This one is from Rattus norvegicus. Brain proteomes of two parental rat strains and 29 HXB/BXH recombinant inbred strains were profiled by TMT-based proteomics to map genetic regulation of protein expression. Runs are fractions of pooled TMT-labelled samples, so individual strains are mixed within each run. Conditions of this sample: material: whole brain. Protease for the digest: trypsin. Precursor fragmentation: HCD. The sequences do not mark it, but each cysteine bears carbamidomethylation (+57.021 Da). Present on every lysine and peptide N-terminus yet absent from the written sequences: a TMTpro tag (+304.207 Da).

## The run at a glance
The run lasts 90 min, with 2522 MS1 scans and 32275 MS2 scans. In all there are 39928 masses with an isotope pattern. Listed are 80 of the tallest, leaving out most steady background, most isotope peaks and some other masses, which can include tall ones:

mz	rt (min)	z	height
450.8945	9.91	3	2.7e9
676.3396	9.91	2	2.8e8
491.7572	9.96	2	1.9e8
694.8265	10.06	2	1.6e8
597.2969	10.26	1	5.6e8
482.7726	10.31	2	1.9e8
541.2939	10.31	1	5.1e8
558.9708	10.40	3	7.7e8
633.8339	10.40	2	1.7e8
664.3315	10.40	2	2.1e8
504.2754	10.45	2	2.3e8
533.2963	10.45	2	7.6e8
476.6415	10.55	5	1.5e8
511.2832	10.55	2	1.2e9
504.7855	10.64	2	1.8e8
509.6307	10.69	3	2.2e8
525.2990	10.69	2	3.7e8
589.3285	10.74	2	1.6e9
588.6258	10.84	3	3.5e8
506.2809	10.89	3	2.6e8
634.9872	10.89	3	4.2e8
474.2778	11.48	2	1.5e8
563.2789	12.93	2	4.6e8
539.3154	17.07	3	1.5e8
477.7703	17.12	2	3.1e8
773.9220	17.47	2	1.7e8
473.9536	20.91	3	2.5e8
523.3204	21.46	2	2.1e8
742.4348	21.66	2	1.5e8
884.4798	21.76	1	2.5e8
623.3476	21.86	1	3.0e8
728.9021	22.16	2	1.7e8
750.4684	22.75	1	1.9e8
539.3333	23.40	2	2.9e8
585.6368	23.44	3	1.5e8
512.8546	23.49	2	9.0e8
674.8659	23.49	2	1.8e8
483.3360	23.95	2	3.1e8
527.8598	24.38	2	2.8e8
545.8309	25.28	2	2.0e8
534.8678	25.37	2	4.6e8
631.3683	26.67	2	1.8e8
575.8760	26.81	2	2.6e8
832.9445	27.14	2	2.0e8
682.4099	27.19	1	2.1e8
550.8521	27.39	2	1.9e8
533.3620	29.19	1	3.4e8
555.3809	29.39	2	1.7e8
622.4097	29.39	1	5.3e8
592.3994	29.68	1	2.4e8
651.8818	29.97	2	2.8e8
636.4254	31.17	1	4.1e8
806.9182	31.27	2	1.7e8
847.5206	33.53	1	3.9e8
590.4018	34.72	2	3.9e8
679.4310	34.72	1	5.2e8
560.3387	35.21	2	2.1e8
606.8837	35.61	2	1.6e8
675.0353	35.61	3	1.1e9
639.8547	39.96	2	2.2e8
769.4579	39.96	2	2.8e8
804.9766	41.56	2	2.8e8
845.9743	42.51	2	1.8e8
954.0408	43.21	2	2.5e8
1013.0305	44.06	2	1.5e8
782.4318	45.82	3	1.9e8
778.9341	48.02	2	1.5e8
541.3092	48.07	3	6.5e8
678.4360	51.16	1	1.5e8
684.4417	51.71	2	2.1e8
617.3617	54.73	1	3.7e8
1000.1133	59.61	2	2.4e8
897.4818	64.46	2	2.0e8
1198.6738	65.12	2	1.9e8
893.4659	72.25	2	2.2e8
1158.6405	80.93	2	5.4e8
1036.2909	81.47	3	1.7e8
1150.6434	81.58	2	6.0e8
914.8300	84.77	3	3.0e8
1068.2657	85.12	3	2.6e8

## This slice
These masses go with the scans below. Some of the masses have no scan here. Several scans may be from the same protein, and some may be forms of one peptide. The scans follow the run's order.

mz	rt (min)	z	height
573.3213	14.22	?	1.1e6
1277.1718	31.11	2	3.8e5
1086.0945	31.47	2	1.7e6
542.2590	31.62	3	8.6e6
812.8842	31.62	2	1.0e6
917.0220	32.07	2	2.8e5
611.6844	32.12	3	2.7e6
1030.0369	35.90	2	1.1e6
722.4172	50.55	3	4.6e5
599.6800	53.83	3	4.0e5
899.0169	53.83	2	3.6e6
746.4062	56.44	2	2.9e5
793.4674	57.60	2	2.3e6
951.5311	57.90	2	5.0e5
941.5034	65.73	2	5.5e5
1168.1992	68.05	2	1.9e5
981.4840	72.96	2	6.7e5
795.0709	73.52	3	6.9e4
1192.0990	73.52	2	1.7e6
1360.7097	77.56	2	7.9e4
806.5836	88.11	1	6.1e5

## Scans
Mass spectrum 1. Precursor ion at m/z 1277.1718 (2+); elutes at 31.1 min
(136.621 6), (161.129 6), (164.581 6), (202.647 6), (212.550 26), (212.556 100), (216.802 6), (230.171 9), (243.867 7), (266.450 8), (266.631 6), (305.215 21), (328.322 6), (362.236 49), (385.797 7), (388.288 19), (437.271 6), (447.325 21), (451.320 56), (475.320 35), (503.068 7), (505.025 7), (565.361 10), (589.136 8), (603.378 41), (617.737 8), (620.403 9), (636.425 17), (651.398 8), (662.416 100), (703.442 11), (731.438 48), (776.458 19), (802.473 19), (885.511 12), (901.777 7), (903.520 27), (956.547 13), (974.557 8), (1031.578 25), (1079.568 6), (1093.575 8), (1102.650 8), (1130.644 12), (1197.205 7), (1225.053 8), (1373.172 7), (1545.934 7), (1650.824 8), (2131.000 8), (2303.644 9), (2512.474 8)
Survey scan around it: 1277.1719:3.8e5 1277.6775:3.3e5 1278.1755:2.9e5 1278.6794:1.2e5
Candidates, best first:
1) GIQQATAGVSQDTSENPNK	99%
Fragment annotation: 305.22 cleaved tag; 362.24 b1; 447.33 a2; 451.32 y1; 475.32 b2; 565.36 y2; 603.38 b3; 662.42 y3; 703.44 a4; 731.44 b4; 776.46 y4; 802.47 b5; 885.51 b6-H2O; 903.52 b6; 956.55 b7-H2O; 974.56 b7; 1031.58 b8; 1093.58 y7; 1102.65 a9; 1130.64 b9; 1650.82 y13

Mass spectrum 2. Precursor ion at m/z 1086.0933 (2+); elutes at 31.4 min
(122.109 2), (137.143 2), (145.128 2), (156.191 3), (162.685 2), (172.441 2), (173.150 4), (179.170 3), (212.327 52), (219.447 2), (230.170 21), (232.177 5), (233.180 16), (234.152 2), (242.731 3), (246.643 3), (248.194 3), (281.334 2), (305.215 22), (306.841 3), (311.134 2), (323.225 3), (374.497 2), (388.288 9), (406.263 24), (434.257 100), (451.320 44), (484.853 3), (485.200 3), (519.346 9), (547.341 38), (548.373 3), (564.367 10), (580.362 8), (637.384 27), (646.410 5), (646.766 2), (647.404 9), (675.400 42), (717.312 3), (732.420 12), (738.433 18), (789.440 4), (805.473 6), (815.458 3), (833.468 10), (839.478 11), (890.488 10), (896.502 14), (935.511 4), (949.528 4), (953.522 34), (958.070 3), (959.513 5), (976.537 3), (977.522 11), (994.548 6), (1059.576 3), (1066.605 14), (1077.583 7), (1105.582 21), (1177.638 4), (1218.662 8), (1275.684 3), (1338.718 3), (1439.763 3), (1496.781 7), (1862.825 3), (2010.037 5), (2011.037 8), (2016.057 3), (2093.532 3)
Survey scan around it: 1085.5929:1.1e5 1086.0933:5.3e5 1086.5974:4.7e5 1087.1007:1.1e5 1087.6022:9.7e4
Candidates, best first:
1) ELQGTGSQLGGTTGEK	99%
Fragment annotation: 305.22 cleaved tag; 406.26 a1; 434.26 b1; 451.32 y1; 519.35 a2; 547.34 b2; 580.36 y2; 637.38 y3; 647.40 a3; 675.40 b3; 732.42 b4; 738.43 y4; 805.47 a5; 815.46 b5-H2O; 833.47 b5; 839.48 y5; 890.49 b6; 896.50 y6; 935.51 y7-H2O; 949.53 a7; 953.52 y7; 959.51 b7-H2O; 977.52 b7; 1066.61 y8; 1077.58 precursor-NH3++; 1105.58 b8; 1177.64 y9-NH3; 1218.66 b9; 1275.68 b10; 1338.72 y11; 1439.76 y12; 1496.78 y13

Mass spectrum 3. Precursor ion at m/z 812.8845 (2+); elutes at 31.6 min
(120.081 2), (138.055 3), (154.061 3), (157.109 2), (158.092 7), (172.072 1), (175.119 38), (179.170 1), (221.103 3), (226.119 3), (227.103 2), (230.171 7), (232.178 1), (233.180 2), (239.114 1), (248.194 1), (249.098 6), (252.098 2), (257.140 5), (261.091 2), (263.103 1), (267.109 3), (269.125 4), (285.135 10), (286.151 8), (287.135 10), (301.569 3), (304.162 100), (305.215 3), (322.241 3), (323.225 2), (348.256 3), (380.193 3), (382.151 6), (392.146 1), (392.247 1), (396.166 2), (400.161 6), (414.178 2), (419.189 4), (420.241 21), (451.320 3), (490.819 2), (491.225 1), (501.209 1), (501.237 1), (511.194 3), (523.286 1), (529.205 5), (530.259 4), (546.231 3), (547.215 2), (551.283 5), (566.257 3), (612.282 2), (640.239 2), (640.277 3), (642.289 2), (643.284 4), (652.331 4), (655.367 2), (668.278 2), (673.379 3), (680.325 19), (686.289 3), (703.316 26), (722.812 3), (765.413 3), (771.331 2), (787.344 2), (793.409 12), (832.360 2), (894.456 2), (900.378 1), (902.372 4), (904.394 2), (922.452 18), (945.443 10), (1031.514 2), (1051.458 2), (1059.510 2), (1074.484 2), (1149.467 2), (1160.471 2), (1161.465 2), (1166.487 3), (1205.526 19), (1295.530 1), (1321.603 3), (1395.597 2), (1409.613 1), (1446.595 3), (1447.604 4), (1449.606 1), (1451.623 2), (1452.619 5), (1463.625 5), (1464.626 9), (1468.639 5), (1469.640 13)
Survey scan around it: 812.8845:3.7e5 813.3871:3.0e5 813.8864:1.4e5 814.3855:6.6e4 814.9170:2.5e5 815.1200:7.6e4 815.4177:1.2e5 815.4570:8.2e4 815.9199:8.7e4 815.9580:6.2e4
Candidates, best first:
1) DMELEHFDER	99%
Fragment annotation: 120.08 Imm-F; 157.11 y1-H2O; 158.09 y1-NH3; 175.12 y1; 239.11 int EH-CO; 249.10 int EH-H2O; 257.14 int HF-CO; 261.09 int ME; 263.10 int FD; 267.11 int EH; 285.14 int HF; 286.15 y2-H2O; 287.14 y2-NH3; 304.16 y2; 305.22 cleaved tag; 380.19 int LEH; 392.15 int FDE; 392.25 a1; 396.17 int EHF-H2O; 400.16 int HFD; 414.18 int EHF; 419.19 y3; 420.24 b1; 523.29 a2; 529.21 int EHFD; 530.26 b6++; 551.28 b2; 566.26 y4; 652.33 a3; 680.33 b3; 686.29 y5-NH3; 703.32 y5; 765.41 a4; 793.41 b4; 832.36 y6; 894.46 a5; 922.45 b5; 945.44 y7; 1031.51 a6; 1059.51 b6; 1074.48 y8; 1205.53 y9; 1321.60 b8

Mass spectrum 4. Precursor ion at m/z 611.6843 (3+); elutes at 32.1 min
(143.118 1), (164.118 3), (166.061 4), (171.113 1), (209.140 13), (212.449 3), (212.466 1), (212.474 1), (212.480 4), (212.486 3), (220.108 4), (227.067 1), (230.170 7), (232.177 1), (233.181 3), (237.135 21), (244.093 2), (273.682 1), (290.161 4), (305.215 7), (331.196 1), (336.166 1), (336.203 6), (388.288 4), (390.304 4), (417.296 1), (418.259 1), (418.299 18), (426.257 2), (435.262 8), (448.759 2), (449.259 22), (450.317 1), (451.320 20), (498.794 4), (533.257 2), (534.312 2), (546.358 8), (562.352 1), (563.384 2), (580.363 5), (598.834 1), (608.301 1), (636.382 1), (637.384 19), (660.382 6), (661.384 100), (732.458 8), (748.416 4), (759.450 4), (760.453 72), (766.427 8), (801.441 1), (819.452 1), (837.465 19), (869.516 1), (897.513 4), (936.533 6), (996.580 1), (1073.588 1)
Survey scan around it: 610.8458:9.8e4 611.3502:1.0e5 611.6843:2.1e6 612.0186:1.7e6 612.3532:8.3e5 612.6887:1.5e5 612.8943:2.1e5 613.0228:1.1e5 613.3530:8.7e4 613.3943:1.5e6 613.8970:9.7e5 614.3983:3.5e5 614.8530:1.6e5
Candidates, best first:
1) LQDVHVAEGEK	99%
Fragment annotation: 143.12 int VA-CO; 171.11 int VA; 209.14 int VH-CO; 237.14 int VH; 244.09 int QD; 305.22 cleaved tag; 336.20 int VHV; 390.30 a1; 418.30 b1; 449.26 b5++; 451.32 y1; 498.79 b6++; 534.31 b7++; 546.36 b2; 562.35 y2-H2O; 580.36 y2; 598.83 b8++; 637.38 y3; 661.38 b3; 732.46 a4; 748.42 y4-H2O; 760.45 b4; 766.43 y4; 819.45 y5-H2O; 837.47 y5; 869.52 a5; 897.51 b5; 936.53 y6; 996.58 b6; 1073.59 y7

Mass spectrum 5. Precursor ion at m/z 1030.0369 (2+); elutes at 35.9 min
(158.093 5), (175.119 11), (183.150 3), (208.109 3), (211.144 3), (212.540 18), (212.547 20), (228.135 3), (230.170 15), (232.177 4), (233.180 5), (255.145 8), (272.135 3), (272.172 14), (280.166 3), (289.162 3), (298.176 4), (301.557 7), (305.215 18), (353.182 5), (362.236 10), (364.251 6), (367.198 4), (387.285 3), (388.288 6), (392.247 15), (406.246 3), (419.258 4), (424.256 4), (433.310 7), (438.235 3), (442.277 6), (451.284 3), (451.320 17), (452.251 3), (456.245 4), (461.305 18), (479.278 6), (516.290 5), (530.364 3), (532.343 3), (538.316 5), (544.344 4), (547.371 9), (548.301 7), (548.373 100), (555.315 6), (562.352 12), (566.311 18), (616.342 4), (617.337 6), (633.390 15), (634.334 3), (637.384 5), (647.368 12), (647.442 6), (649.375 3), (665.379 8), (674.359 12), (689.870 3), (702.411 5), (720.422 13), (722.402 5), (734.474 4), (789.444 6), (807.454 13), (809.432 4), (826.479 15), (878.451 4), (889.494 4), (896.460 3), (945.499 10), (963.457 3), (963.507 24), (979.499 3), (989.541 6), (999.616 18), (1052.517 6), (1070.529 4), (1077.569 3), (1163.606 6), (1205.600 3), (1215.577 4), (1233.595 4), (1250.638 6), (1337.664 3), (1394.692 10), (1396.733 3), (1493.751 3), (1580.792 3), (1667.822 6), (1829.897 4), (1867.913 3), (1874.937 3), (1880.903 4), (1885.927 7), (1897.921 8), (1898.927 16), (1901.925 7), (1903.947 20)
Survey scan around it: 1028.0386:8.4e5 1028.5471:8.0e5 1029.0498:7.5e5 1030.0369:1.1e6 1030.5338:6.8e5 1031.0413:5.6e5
Candidates, best first:
1) SSSVGSSSSYPISSAVPR	99%
Fragment annotation: 158.09 y1-NH3; 175.12 y1; 255.15 y2-NH3; 272.17 y2; 280.17 int PIS-H2O; 298.18 int PIS; 305.22 cleaved tag; 364.25 a1; 392.25 b1; 442.28 y4; 451.28 a2; 456.25 int PISSA; 479.28 b2; 538.32 a3; 548.30 b3-H2O; 555.32 int PISSAV; 566.31 b3; 616.34 y6; 637.38 a4; 647.37 b4-H2O; 665.38 b4; 722.40 b5; 809.43 b6; 826.48 y8; 878.45 b7-H2O; 896.46 b7; 989.54 y9; 1052.52 b9-H2O; 1070.53 b9; 1163.61 y11; 1205.60 a10; 1215.58 b10-H2O; 1233.60 b10; 1250.64 y12; 1337.66 y13; 1394.69 y14; 1493.75 y15; 1580.79 y16; 1667.82 y17

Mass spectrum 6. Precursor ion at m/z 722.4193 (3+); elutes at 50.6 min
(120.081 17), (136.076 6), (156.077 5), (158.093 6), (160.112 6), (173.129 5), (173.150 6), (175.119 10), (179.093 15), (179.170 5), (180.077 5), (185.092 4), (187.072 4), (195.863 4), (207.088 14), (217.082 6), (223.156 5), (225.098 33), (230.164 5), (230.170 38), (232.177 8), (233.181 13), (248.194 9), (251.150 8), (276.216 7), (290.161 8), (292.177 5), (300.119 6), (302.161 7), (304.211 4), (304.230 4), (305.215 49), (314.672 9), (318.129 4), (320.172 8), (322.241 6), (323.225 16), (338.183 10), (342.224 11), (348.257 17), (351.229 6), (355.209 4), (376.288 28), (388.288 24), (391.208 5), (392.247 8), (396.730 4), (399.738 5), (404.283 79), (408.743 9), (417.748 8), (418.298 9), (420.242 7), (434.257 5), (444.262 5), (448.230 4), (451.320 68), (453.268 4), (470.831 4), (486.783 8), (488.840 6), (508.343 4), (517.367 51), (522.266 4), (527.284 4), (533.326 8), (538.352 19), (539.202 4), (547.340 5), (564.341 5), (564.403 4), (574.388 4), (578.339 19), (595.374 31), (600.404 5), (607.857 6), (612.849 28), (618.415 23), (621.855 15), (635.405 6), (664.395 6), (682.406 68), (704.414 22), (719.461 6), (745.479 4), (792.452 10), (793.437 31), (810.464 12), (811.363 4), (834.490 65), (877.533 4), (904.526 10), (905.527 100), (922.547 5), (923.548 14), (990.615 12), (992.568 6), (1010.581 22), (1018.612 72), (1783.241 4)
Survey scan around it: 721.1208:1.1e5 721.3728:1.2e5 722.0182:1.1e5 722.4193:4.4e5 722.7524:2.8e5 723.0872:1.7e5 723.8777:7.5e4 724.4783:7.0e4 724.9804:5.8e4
Candidates, best first:
1) VITTDALHSLQSGSK	99%
Fragment annotation: 187.07 int DA; 207.09 int HS-H2O; 217.08 int TD; 223.16 int LH-CO; 225.10 int HS; 251.15 int LH; 300.12 int TTD-H2O; 305.22 cleaved tag; 318.13 int TTD; 320.17 int LHS-H2O; 338.18 int LHS; 376.29 a1; 396.73 y5-H2O++; 404.28 b1; 451.32 y1; 517.37 b2; 538.35 y2; 578.34 b8++; 595.37 y3; 600.40 b3-H2O; 612.85 b9-H2O++; 618.42 b3; 621.86 b9++; 664.40 y4-H2O; 682.41 y4; 719.46 b4; 792.45 y5-H2O; 793.44 y5-NH3; 810.46 y5; 834.49 b5; 877.53 a6; 905.53 b6; 923.55 y6; 990.62 a7; 992.57 y7-H2O; 1010.58 y7; 1018.61 b7

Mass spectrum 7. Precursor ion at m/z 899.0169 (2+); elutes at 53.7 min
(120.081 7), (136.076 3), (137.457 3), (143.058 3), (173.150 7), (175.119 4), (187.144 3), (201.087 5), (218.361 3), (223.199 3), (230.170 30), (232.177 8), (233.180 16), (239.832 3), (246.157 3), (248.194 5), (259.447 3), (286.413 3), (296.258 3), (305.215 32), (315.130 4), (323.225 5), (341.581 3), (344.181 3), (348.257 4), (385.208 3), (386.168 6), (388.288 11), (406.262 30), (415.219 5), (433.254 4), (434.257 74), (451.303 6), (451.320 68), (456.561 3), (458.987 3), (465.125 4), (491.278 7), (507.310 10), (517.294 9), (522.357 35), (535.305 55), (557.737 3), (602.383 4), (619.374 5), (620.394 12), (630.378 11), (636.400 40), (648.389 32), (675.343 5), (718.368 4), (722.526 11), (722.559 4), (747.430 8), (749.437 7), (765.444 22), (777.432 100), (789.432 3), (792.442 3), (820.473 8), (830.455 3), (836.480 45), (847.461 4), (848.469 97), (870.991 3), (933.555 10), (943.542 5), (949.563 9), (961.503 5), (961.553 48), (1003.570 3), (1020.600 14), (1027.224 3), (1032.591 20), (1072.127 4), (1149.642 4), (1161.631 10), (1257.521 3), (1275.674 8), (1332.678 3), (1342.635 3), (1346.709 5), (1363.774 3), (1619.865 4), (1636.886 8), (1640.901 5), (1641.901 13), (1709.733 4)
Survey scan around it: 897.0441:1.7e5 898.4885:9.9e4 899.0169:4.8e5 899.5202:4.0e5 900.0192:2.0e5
Candidates, best first:
1) ETLEAIAENAK	99%
Fragment annotation: 201.09 int EA; 305.22 cleaved tag; 315.13 int AEN; 344.18 int TLE; 385.21 int EAIA; 386.17 int AENA; 406.26 a1; 415.22 int TLEA; 434.26 b1; 451.32 y1; 507.31 a2; 517.29 b2-H2O; 522.36 y2; 535.31 b2; 619.37 y3-NH3; 620.39 a3; 630.38 b3-H2O; 636.40 y3; 648.39 b3; 747.43 y4-H2O; 749.44 a4; 765.44 y4; 777.43 b4; 820.47 a5; 830.46 b5-H2O; 836.48 y5; 848.47 b5; 933.56 a6; 943.54 b6-H2O; 949.56 y6; 961.55 b6; 1003.57 y7-NH3; 1020.60 y7; 1032.59 b7; 1149.64 y8; 1161.63 b8; 1275.67 b9; 1346.71 b10; 1363.77 y10

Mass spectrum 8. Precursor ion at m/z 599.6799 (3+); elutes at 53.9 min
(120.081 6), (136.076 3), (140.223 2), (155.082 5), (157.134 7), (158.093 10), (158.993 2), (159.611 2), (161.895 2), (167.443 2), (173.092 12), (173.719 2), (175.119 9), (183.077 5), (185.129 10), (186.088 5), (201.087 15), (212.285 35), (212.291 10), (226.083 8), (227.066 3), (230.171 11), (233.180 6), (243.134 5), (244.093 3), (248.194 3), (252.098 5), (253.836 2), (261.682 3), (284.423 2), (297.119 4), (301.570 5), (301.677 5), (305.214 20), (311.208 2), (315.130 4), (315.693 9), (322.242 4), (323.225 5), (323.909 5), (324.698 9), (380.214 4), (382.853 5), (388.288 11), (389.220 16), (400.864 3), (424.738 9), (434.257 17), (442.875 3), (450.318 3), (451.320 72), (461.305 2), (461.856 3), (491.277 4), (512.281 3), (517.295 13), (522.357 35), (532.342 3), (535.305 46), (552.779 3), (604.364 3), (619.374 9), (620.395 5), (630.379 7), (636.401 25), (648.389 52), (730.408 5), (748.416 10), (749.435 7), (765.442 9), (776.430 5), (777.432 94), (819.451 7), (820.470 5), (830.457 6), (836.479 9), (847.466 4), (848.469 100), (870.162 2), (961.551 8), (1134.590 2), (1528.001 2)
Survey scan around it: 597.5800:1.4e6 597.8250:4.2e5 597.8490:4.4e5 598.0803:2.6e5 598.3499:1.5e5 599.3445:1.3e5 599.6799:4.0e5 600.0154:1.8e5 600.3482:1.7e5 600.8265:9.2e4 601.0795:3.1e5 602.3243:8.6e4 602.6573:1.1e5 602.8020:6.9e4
Same neutral mass as scan 7, at another charge and at about the same time. Shared peaks include that scan's b4, b5, b6, y1, y2, y3, y4 and y5.
Candidates, best first:
1) ETLEAIAENAK	99%
Fragment annotation: 157.13 int AI-CO; 158.09 int NA-CO; 173.09 int EA-CO; 183.08 int EA-H2O; 185.13 int AI; 186.09 int NA; 201.09 int EA; 226.08 int EN-H2O; 243.13 int LE; 244.09 int EN; 261.68 y2++; 297.12 int AEN-H2O; 305.21 cleaved tag; 315.13 int AEN; 434.26 b1; 451.32 y1; 517.30 b2-H2O; 522.36 y2; 535.31 b2; 619.37 y3-NH3; 620.40 a3; 630.38 b3-H2O; 636.40 y3; 648.39 b3; 748.42 y4-NH3; 749.44 a4; 765.44 y4; 777.43 b4; 819.45 y5-NH3; 820.47 a5; 830.46 b5-H2O; 836.48 y5; 848.47 b5; 961.55 b6

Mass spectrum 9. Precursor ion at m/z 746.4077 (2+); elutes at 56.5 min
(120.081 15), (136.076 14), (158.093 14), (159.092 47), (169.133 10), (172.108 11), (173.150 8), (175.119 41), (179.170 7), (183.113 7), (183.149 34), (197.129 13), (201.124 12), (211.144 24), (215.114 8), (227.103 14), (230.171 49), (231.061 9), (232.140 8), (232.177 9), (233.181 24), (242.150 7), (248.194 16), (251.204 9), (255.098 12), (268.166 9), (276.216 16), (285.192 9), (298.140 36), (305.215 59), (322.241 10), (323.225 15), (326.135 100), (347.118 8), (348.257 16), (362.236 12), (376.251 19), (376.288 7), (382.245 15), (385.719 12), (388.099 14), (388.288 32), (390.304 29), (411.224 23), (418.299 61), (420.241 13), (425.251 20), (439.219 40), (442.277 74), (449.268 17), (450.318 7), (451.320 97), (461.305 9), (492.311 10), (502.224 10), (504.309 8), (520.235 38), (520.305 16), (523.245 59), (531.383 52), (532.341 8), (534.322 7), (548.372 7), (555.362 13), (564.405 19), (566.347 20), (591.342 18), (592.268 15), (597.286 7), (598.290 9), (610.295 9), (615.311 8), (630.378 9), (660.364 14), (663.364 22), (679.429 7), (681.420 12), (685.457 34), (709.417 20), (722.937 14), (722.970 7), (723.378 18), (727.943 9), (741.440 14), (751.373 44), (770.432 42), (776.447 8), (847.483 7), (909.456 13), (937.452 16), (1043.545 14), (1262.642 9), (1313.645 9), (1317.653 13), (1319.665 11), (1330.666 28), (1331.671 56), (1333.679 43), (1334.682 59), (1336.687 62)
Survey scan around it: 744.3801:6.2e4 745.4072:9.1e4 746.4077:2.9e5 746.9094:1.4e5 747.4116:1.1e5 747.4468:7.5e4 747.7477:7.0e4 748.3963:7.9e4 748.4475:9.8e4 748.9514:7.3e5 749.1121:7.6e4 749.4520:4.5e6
Candidates, best first:
1) GSAACWLPLGR	99%
Fragment annotation: 158.09 y1-NH3; 159.09 Imm-W; 175.12 y1; 215.11 y2-NH3; 232.14 y2; 305.22 cleaved tag; 362.24 b1; 425.25 y4-NH3; 442.28 y4; 449.27 b2; 492.31 a3; 520.31 b3; 555.36 y5; 591.34 b4; 723.38 a5; 741.44 y6; 751.37 b5; 909.46 a6; 937.45 b6; 1043.55 y9

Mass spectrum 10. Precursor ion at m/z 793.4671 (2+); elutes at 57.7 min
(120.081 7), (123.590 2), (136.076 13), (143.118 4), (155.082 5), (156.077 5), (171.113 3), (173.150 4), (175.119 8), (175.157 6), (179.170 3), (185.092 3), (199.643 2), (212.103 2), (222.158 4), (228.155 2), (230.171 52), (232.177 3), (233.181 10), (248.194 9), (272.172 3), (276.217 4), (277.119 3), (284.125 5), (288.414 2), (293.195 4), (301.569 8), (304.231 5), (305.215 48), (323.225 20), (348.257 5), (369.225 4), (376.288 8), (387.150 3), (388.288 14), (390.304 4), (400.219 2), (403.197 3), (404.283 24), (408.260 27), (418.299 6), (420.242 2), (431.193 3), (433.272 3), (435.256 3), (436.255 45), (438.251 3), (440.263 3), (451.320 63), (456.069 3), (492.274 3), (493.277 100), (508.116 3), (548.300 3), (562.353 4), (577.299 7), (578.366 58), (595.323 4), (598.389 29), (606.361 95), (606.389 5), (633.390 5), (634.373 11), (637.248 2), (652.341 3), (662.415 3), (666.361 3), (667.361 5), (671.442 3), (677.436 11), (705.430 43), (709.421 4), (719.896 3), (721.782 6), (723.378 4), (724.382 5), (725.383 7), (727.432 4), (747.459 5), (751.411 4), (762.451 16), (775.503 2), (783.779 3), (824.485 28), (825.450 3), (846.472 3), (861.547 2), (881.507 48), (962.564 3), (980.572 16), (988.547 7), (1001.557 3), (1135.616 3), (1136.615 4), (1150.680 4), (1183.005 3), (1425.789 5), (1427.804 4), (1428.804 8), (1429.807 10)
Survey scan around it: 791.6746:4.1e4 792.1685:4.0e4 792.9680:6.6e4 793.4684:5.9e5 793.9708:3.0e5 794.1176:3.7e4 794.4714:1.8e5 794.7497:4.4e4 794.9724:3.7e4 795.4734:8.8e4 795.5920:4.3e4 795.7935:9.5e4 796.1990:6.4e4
Candidates, best first:
1) MGIVGPEFK	99%
Fragment annotation: 120.08 Imm-F; 143.12 int GI-CO; 155.08 int GP; 171.11 int GI; 277.12 int EF; 284.13 int GPE; 305.22 cleaved tag; 408.26 a1; 431.19 int GPEF; 436.26 b1; 451.32 y1; 493.28 b2; 578.37 a3; 598.39 y2; 606.36 b3; 677.44 a4; 705.43 b4; 709.42 y3-H2O; 727.43 y3; 762.45 b5; 824.49 y4; 881.51 y5; 962.56 y6-H2O; 980.57 y6; 988.55 b7; 1135.62 b8; 1136.62 b8 M+1; 1150.68 y8

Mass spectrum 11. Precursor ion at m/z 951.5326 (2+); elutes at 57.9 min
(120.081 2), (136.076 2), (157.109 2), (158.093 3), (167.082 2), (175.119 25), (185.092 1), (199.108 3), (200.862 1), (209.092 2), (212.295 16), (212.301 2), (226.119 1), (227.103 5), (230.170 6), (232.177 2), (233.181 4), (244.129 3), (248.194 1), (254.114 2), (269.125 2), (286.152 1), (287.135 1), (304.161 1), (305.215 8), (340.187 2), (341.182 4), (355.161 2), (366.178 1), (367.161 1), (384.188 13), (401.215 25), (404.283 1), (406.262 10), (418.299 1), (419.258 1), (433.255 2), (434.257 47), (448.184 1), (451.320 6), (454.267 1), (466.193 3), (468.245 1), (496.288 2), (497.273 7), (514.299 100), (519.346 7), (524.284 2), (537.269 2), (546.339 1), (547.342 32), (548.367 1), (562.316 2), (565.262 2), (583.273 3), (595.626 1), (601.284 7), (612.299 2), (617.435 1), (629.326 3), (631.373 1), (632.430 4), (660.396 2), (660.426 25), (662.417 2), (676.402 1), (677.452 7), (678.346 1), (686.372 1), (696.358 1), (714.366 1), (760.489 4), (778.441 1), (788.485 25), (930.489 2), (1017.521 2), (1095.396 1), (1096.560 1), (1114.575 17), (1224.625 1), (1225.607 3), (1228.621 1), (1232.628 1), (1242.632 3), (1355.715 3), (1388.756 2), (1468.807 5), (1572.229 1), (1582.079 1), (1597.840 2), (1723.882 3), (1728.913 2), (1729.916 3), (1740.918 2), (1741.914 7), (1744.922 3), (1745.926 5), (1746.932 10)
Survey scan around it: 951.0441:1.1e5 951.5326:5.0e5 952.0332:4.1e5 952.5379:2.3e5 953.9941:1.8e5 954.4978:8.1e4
Candidates, best first:
1) ELLQPSSTLDIPER	99%
Fragment annotation: 157.11 y1-H2O; 158.09 y1-NH3; 167.08 int PS-H2O; 175.12 y1; 185.09 int PS; 199.11 int PE-CO; 209.09 int PE-H2O; 226.12 int QP; 227.10 int PE; 286.15 y2-H2O; 287.14 y2-NH3; 304.16 y2; 305.22 cleaved tag; 340.19 int IPE; 384.19 y3-NH3; 401.22 y3; 406.26 a1; 434.26 b1; 496.29 y4-H2O; 497.27 y4-NH3; 514.30 y4; 519.35 a2; 547.34 b2; 601.28 int PSSTLD; 612.30 y5-NH3; 629.33 y5; 632.43 a3; 660.43 b3; 760.49 a4; 788.49 b4; 930.49 y8; 1017.52 y9; 1096.56 y10-H2O; 1114.58 y10; 1224.63 y11-H2O; 1225.61 y11-NH3; 1242.63 y11; 1355.72 y12; 1388.76 b10; 1468.81 y13

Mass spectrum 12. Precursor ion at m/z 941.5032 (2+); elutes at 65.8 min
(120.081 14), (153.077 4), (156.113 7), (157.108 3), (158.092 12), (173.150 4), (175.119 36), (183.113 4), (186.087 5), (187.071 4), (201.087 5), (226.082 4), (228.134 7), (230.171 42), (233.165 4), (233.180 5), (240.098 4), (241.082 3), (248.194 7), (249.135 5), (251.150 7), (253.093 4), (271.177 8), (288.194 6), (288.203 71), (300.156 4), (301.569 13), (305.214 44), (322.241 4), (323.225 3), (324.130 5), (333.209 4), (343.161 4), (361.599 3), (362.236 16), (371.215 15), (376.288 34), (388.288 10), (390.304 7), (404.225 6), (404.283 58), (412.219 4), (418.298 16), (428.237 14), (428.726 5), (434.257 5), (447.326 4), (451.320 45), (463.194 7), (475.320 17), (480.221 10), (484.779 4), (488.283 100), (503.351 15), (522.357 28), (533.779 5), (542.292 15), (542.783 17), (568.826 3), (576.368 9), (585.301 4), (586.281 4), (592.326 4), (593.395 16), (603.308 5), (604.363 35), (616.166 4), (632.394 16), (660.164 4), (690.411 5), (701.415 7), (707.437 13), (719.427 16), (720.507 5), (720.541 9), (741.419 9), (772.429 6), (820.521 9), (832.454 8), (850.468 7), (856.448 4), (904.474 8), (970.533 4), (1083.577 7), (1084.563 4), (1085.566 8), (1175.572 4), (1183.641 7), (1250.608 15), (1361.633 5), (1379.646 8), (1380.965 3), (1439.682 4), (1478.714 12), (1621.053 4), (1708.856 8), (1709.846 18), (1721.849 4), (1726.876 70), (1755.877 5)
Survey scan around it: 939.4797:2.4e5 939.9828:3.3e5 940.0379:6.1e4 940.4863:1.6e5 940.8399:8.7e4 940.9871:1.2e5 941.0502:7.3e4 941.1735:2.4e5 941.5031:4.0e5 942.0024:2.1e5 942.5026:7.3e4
Candidates, best first:
1) VVESMQSTLDAEIR	99%
Fragment annotation: 157.11 y1-H2O; 158.09 y1-NH3; 175.12 y1; 271.18 y2-NH3; 288.20 y2; 300.16 int LDA; 305.21 cleaved tag; 376.29 a1; 404.28 b1; 488.28 y4; 503.35 b2; 585.30 y5-H2O; 586.28 y5-NH3; 603.31 y5; 632.39 b3; 701.42 b4-H2O; 719.43 b4; 832.45 b5-H2O; 850.47 b5; 904.47 y8; 1250.61 y11; 1361.63 y12-H2O; 1379.65 y12; 1478.71 y13

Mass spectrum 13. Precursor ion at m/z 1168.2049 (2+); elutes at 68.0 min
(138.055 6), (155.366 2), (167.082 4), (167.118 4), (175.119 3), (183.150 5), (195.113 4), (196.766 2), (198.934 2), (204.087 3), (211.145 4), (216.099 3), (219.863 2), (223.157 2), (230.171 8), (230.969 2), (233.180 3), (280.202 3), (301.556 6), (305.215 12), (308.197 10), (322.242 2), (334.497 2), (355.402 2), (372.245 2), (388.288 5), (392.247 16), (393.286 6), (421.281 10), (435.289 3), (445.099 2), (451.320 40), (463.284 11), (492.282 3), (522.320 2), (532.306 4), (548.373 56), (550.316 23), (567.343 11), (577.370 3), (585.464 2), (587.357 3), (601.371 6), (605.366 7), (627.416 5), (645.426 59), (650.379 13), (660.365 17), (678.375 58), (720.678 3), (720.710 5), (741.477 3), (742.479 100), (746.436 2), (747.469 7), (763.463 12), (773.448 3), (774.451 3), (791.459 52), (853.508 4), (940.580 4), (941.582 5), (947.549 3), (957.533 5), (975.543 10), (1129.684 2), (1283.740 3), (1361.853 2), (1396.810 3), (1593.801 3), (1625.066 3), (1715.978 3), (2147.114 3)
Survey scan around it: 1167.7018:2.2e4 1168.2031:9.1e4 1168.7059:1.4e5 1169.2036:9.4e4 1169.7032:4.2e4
Candidates, best first:
1) SASQLPSPPLLPTPPPK	90%
Fragment annotation: 167.12 int PP-CO; 183.15 int LP-CO; 195.11 int PP; 211.15 int LP; 216.10 int SQ; 305.22 cleaved tag; 308.20 int PPL; 392.25 b1; 421.28 int PPLL; 435.29 a2; 451.32 y1; 463.28 b2; 492.28 int PSPPL; 522.32 a3; 532.31 b3-H2O; 548.37 y2; 550.32 b3; 605.37 int PSPPLL; 627.42 y3-H2O; 645.43 y3; 650.38 a4; 660.37 b4-H2O; 678.38 b4; 742.48 y4; 763.46 a5; 773.45 b5-H2O; 791.46 b5; 940.58 y6; 941.58 y6 M+1; 947.55 a7; 957.53 b7-H2O; 975.54 b7

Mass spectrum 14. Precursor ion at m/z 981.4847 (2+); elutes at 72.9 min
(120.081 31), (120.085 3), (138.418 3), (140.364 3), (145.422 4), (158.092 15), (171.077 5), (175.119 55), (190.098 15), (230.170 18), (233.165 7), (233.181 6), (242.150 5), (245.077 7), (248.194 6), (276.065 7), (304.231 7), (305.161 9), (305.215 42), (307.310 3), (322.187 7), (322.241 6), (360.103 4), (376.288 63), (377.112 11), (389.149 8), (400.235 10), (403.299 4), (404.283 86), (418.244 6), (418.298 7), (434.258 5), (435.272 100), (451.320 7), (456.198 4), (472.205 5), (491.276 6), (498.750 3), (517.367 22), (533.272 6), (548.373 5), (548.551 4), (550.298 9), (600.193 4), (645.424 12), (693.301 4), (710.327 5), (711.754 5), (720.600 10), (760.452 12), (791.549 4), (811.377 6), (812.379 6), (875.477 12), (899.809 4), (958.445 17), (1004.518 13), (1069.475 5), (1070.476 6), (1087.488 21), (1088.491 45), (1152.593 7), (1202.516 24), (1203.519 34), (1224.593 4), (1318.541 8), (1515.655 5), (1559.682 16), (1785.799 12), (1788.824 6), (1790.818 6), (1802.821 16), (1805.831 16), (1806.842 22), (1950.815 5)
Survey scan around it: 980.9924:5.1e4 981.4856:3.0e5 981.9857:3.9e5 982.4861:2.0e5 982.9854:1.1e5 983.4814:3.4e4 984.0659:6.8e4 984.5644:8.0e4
Candidates, best first:
1) VLQDDEFTCDLFR	99%
Fragment annotation: 120.08 Imm-F; 158.09 y1-NH3; 175.12 y1; 242.15 int LQ; 245.08 int DE; 276.07 int CD; 305.16 y2-NH3; 305.22 cleaved tag; 322.19 y2; 360.10 int DDE; 376.29 a1; 377.11 int TCD; 389.15 int CDL; 404.28 b1; 418.24 y3-NH3; 435.27 y3; 472.21 int LQDD; 517.37 b2; 533.27 y4-NH3; 550.30 y4; 645.42 b3; 693.30 y5-NH3; 710.33 y5; 760.45 b4; 811.38 y6; 812.38 y6 M+1; 875.48 b5; 958.45 y7; 1004.52 b6; 1069.48 y8-H2O; 1070.48 y8-H2O M+1; 1087.49 y8; 1202.52 y9; 1203.52 y9 M+1

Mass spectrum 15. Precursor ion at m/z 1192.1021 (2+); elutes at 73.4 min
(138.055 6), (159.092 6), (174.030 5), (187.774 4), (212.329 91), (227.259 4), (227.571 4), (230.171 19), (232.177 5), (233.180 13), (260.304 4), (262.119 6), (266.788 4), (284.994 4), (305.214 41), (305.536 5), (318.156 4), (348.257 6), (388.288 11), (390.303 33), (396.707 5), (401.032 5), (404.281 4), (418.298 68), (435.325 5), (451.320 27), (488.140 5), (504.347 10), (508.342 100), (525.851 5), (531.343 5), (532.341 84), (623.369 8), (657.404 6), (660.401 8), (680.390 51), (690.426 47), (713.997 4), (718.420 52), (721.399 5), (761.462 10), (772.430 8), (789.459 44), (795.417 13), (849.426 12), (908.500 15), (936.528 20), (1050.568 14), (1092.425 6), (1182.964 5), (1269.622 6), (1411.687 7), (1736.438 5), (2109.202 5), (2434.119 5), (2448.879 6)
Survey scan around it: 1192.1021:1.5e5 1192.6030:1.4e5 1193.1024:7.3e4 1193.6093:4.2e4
Candidates, best first:
1) LNWAFNM[+15.9949]YDLDGDGK	99%
Fragment annotation: 159.09 Imm-W; 262.12 int FN; 305.21 cleaved tag; 390.30 a1; 418.30 b1; 451.32 y1; 504.35 a2; 508.34 y2; 532.34 b2; 623.37 y3; 680.39 y4; 690.43 a3; 718.42 b3; 761.46 a4; 772.43 b4-NH3; 789.46 b4; 795.42 y5; 908.50 y6; 936.53 b5; 1050.57 b6; 1269.62 y9-CH4SO

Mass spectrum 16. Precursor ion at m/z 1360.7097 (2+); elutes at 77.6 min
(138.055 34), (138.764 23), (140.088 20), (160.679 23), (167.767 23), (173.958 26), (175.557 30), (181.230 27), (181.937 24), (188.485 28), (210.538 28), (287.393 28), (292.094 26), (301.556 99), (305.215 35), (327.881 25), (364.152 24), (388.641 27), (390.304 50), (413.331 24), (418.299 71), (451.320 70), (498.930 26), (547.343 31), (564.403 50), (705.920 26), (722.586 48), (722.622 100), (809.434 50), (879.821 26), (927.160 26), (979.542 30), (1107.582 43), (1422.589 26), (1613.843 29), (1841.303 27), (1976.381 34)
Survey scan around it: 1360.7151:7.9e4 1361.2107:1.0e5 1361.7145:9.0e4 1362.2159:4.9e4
Candidates, best first:
1) LEFDGLYITEQPSEDDIK	90%
Fragment annotation: 305.22 cleaved tag; 390.30 a1; 418.30 b1; 451.32 y1; 547.34 b2; 564.40 y2; 809.43 b4; 979.54 b6; 1107.58 y7; 1613.84 b11

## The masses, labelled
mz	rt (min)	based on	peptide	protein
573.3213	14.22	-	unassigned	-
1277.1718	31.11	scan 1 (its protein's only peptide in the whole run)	GIQQATAGVSQDTSENPNK	Nr3c1 (rests on one peptide)
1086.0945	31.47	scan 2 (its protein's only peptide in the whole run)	ELQGTGSQLGGTTGEK	Eif2b4 (rests on one peptide)
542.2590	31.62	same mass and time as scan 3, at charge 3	DMELEHFDER	Dclk1
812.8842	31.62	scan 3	DMELEHFDER	Dclk1
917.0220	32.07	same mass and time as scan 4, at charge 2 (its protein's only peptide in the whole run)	LQDVHVAEGEK	Mylk (rests on one peptide)
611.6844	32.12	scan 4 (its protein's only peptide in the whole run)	LQDVHVAEGEK	Mylk (rests on one peptide)
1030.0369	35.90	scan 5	SSSVGSSSSYPISSAVPR	Plec
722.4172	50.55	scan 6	VITTDALHSLQSGSK	Magi1
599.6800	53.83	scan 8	ETLEAIAENAK	Trnt1
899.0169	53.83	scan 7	ETLEAIAENAK	Trnt1
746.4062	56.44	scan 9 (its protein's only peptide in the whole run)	GSAACWLPLGR	Unc13a (rests on one peptide)
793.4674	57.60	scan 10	MGIVGPEFK	Plec
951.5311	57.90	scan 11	ELLQPSSTLDIPER	Tmem132e
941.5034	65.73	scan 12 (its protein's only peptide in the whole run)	VVESMQSTLDAEIR	Myh4 (rests on one peptide)
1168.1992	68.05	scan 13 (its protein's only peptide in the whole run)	SASQLPSPPLLPTPPPK	Phactr3 (rests on one peptide)
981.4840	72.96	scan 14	VLQDDEFTCDLFR	Ryr2
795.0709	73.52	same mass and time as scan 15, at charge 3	LNWAFNM[+15.9949]YDLDGDGK	Vsnl1
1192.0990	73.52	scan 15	LNWAFNM[+15.9949]YDLDGDGK	Vsnl1
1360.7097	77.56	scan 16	LEFDGLYITEQPSEDDIK	Ryr2
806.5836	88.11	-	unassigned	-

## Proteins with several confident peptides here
- Scans 5 and 10: 2 peptides of Plectin (Plec, P30427). These scans cover residues 4133-4141 and 4387-4404 of its 4687 residues.
- Scans 14 and 16: 2 peptides of Ryanodine receptor 2 (Ryr2, B0LPN4). These scans cover residues 3817-3829 and 4598-4615 of its 4955 residues.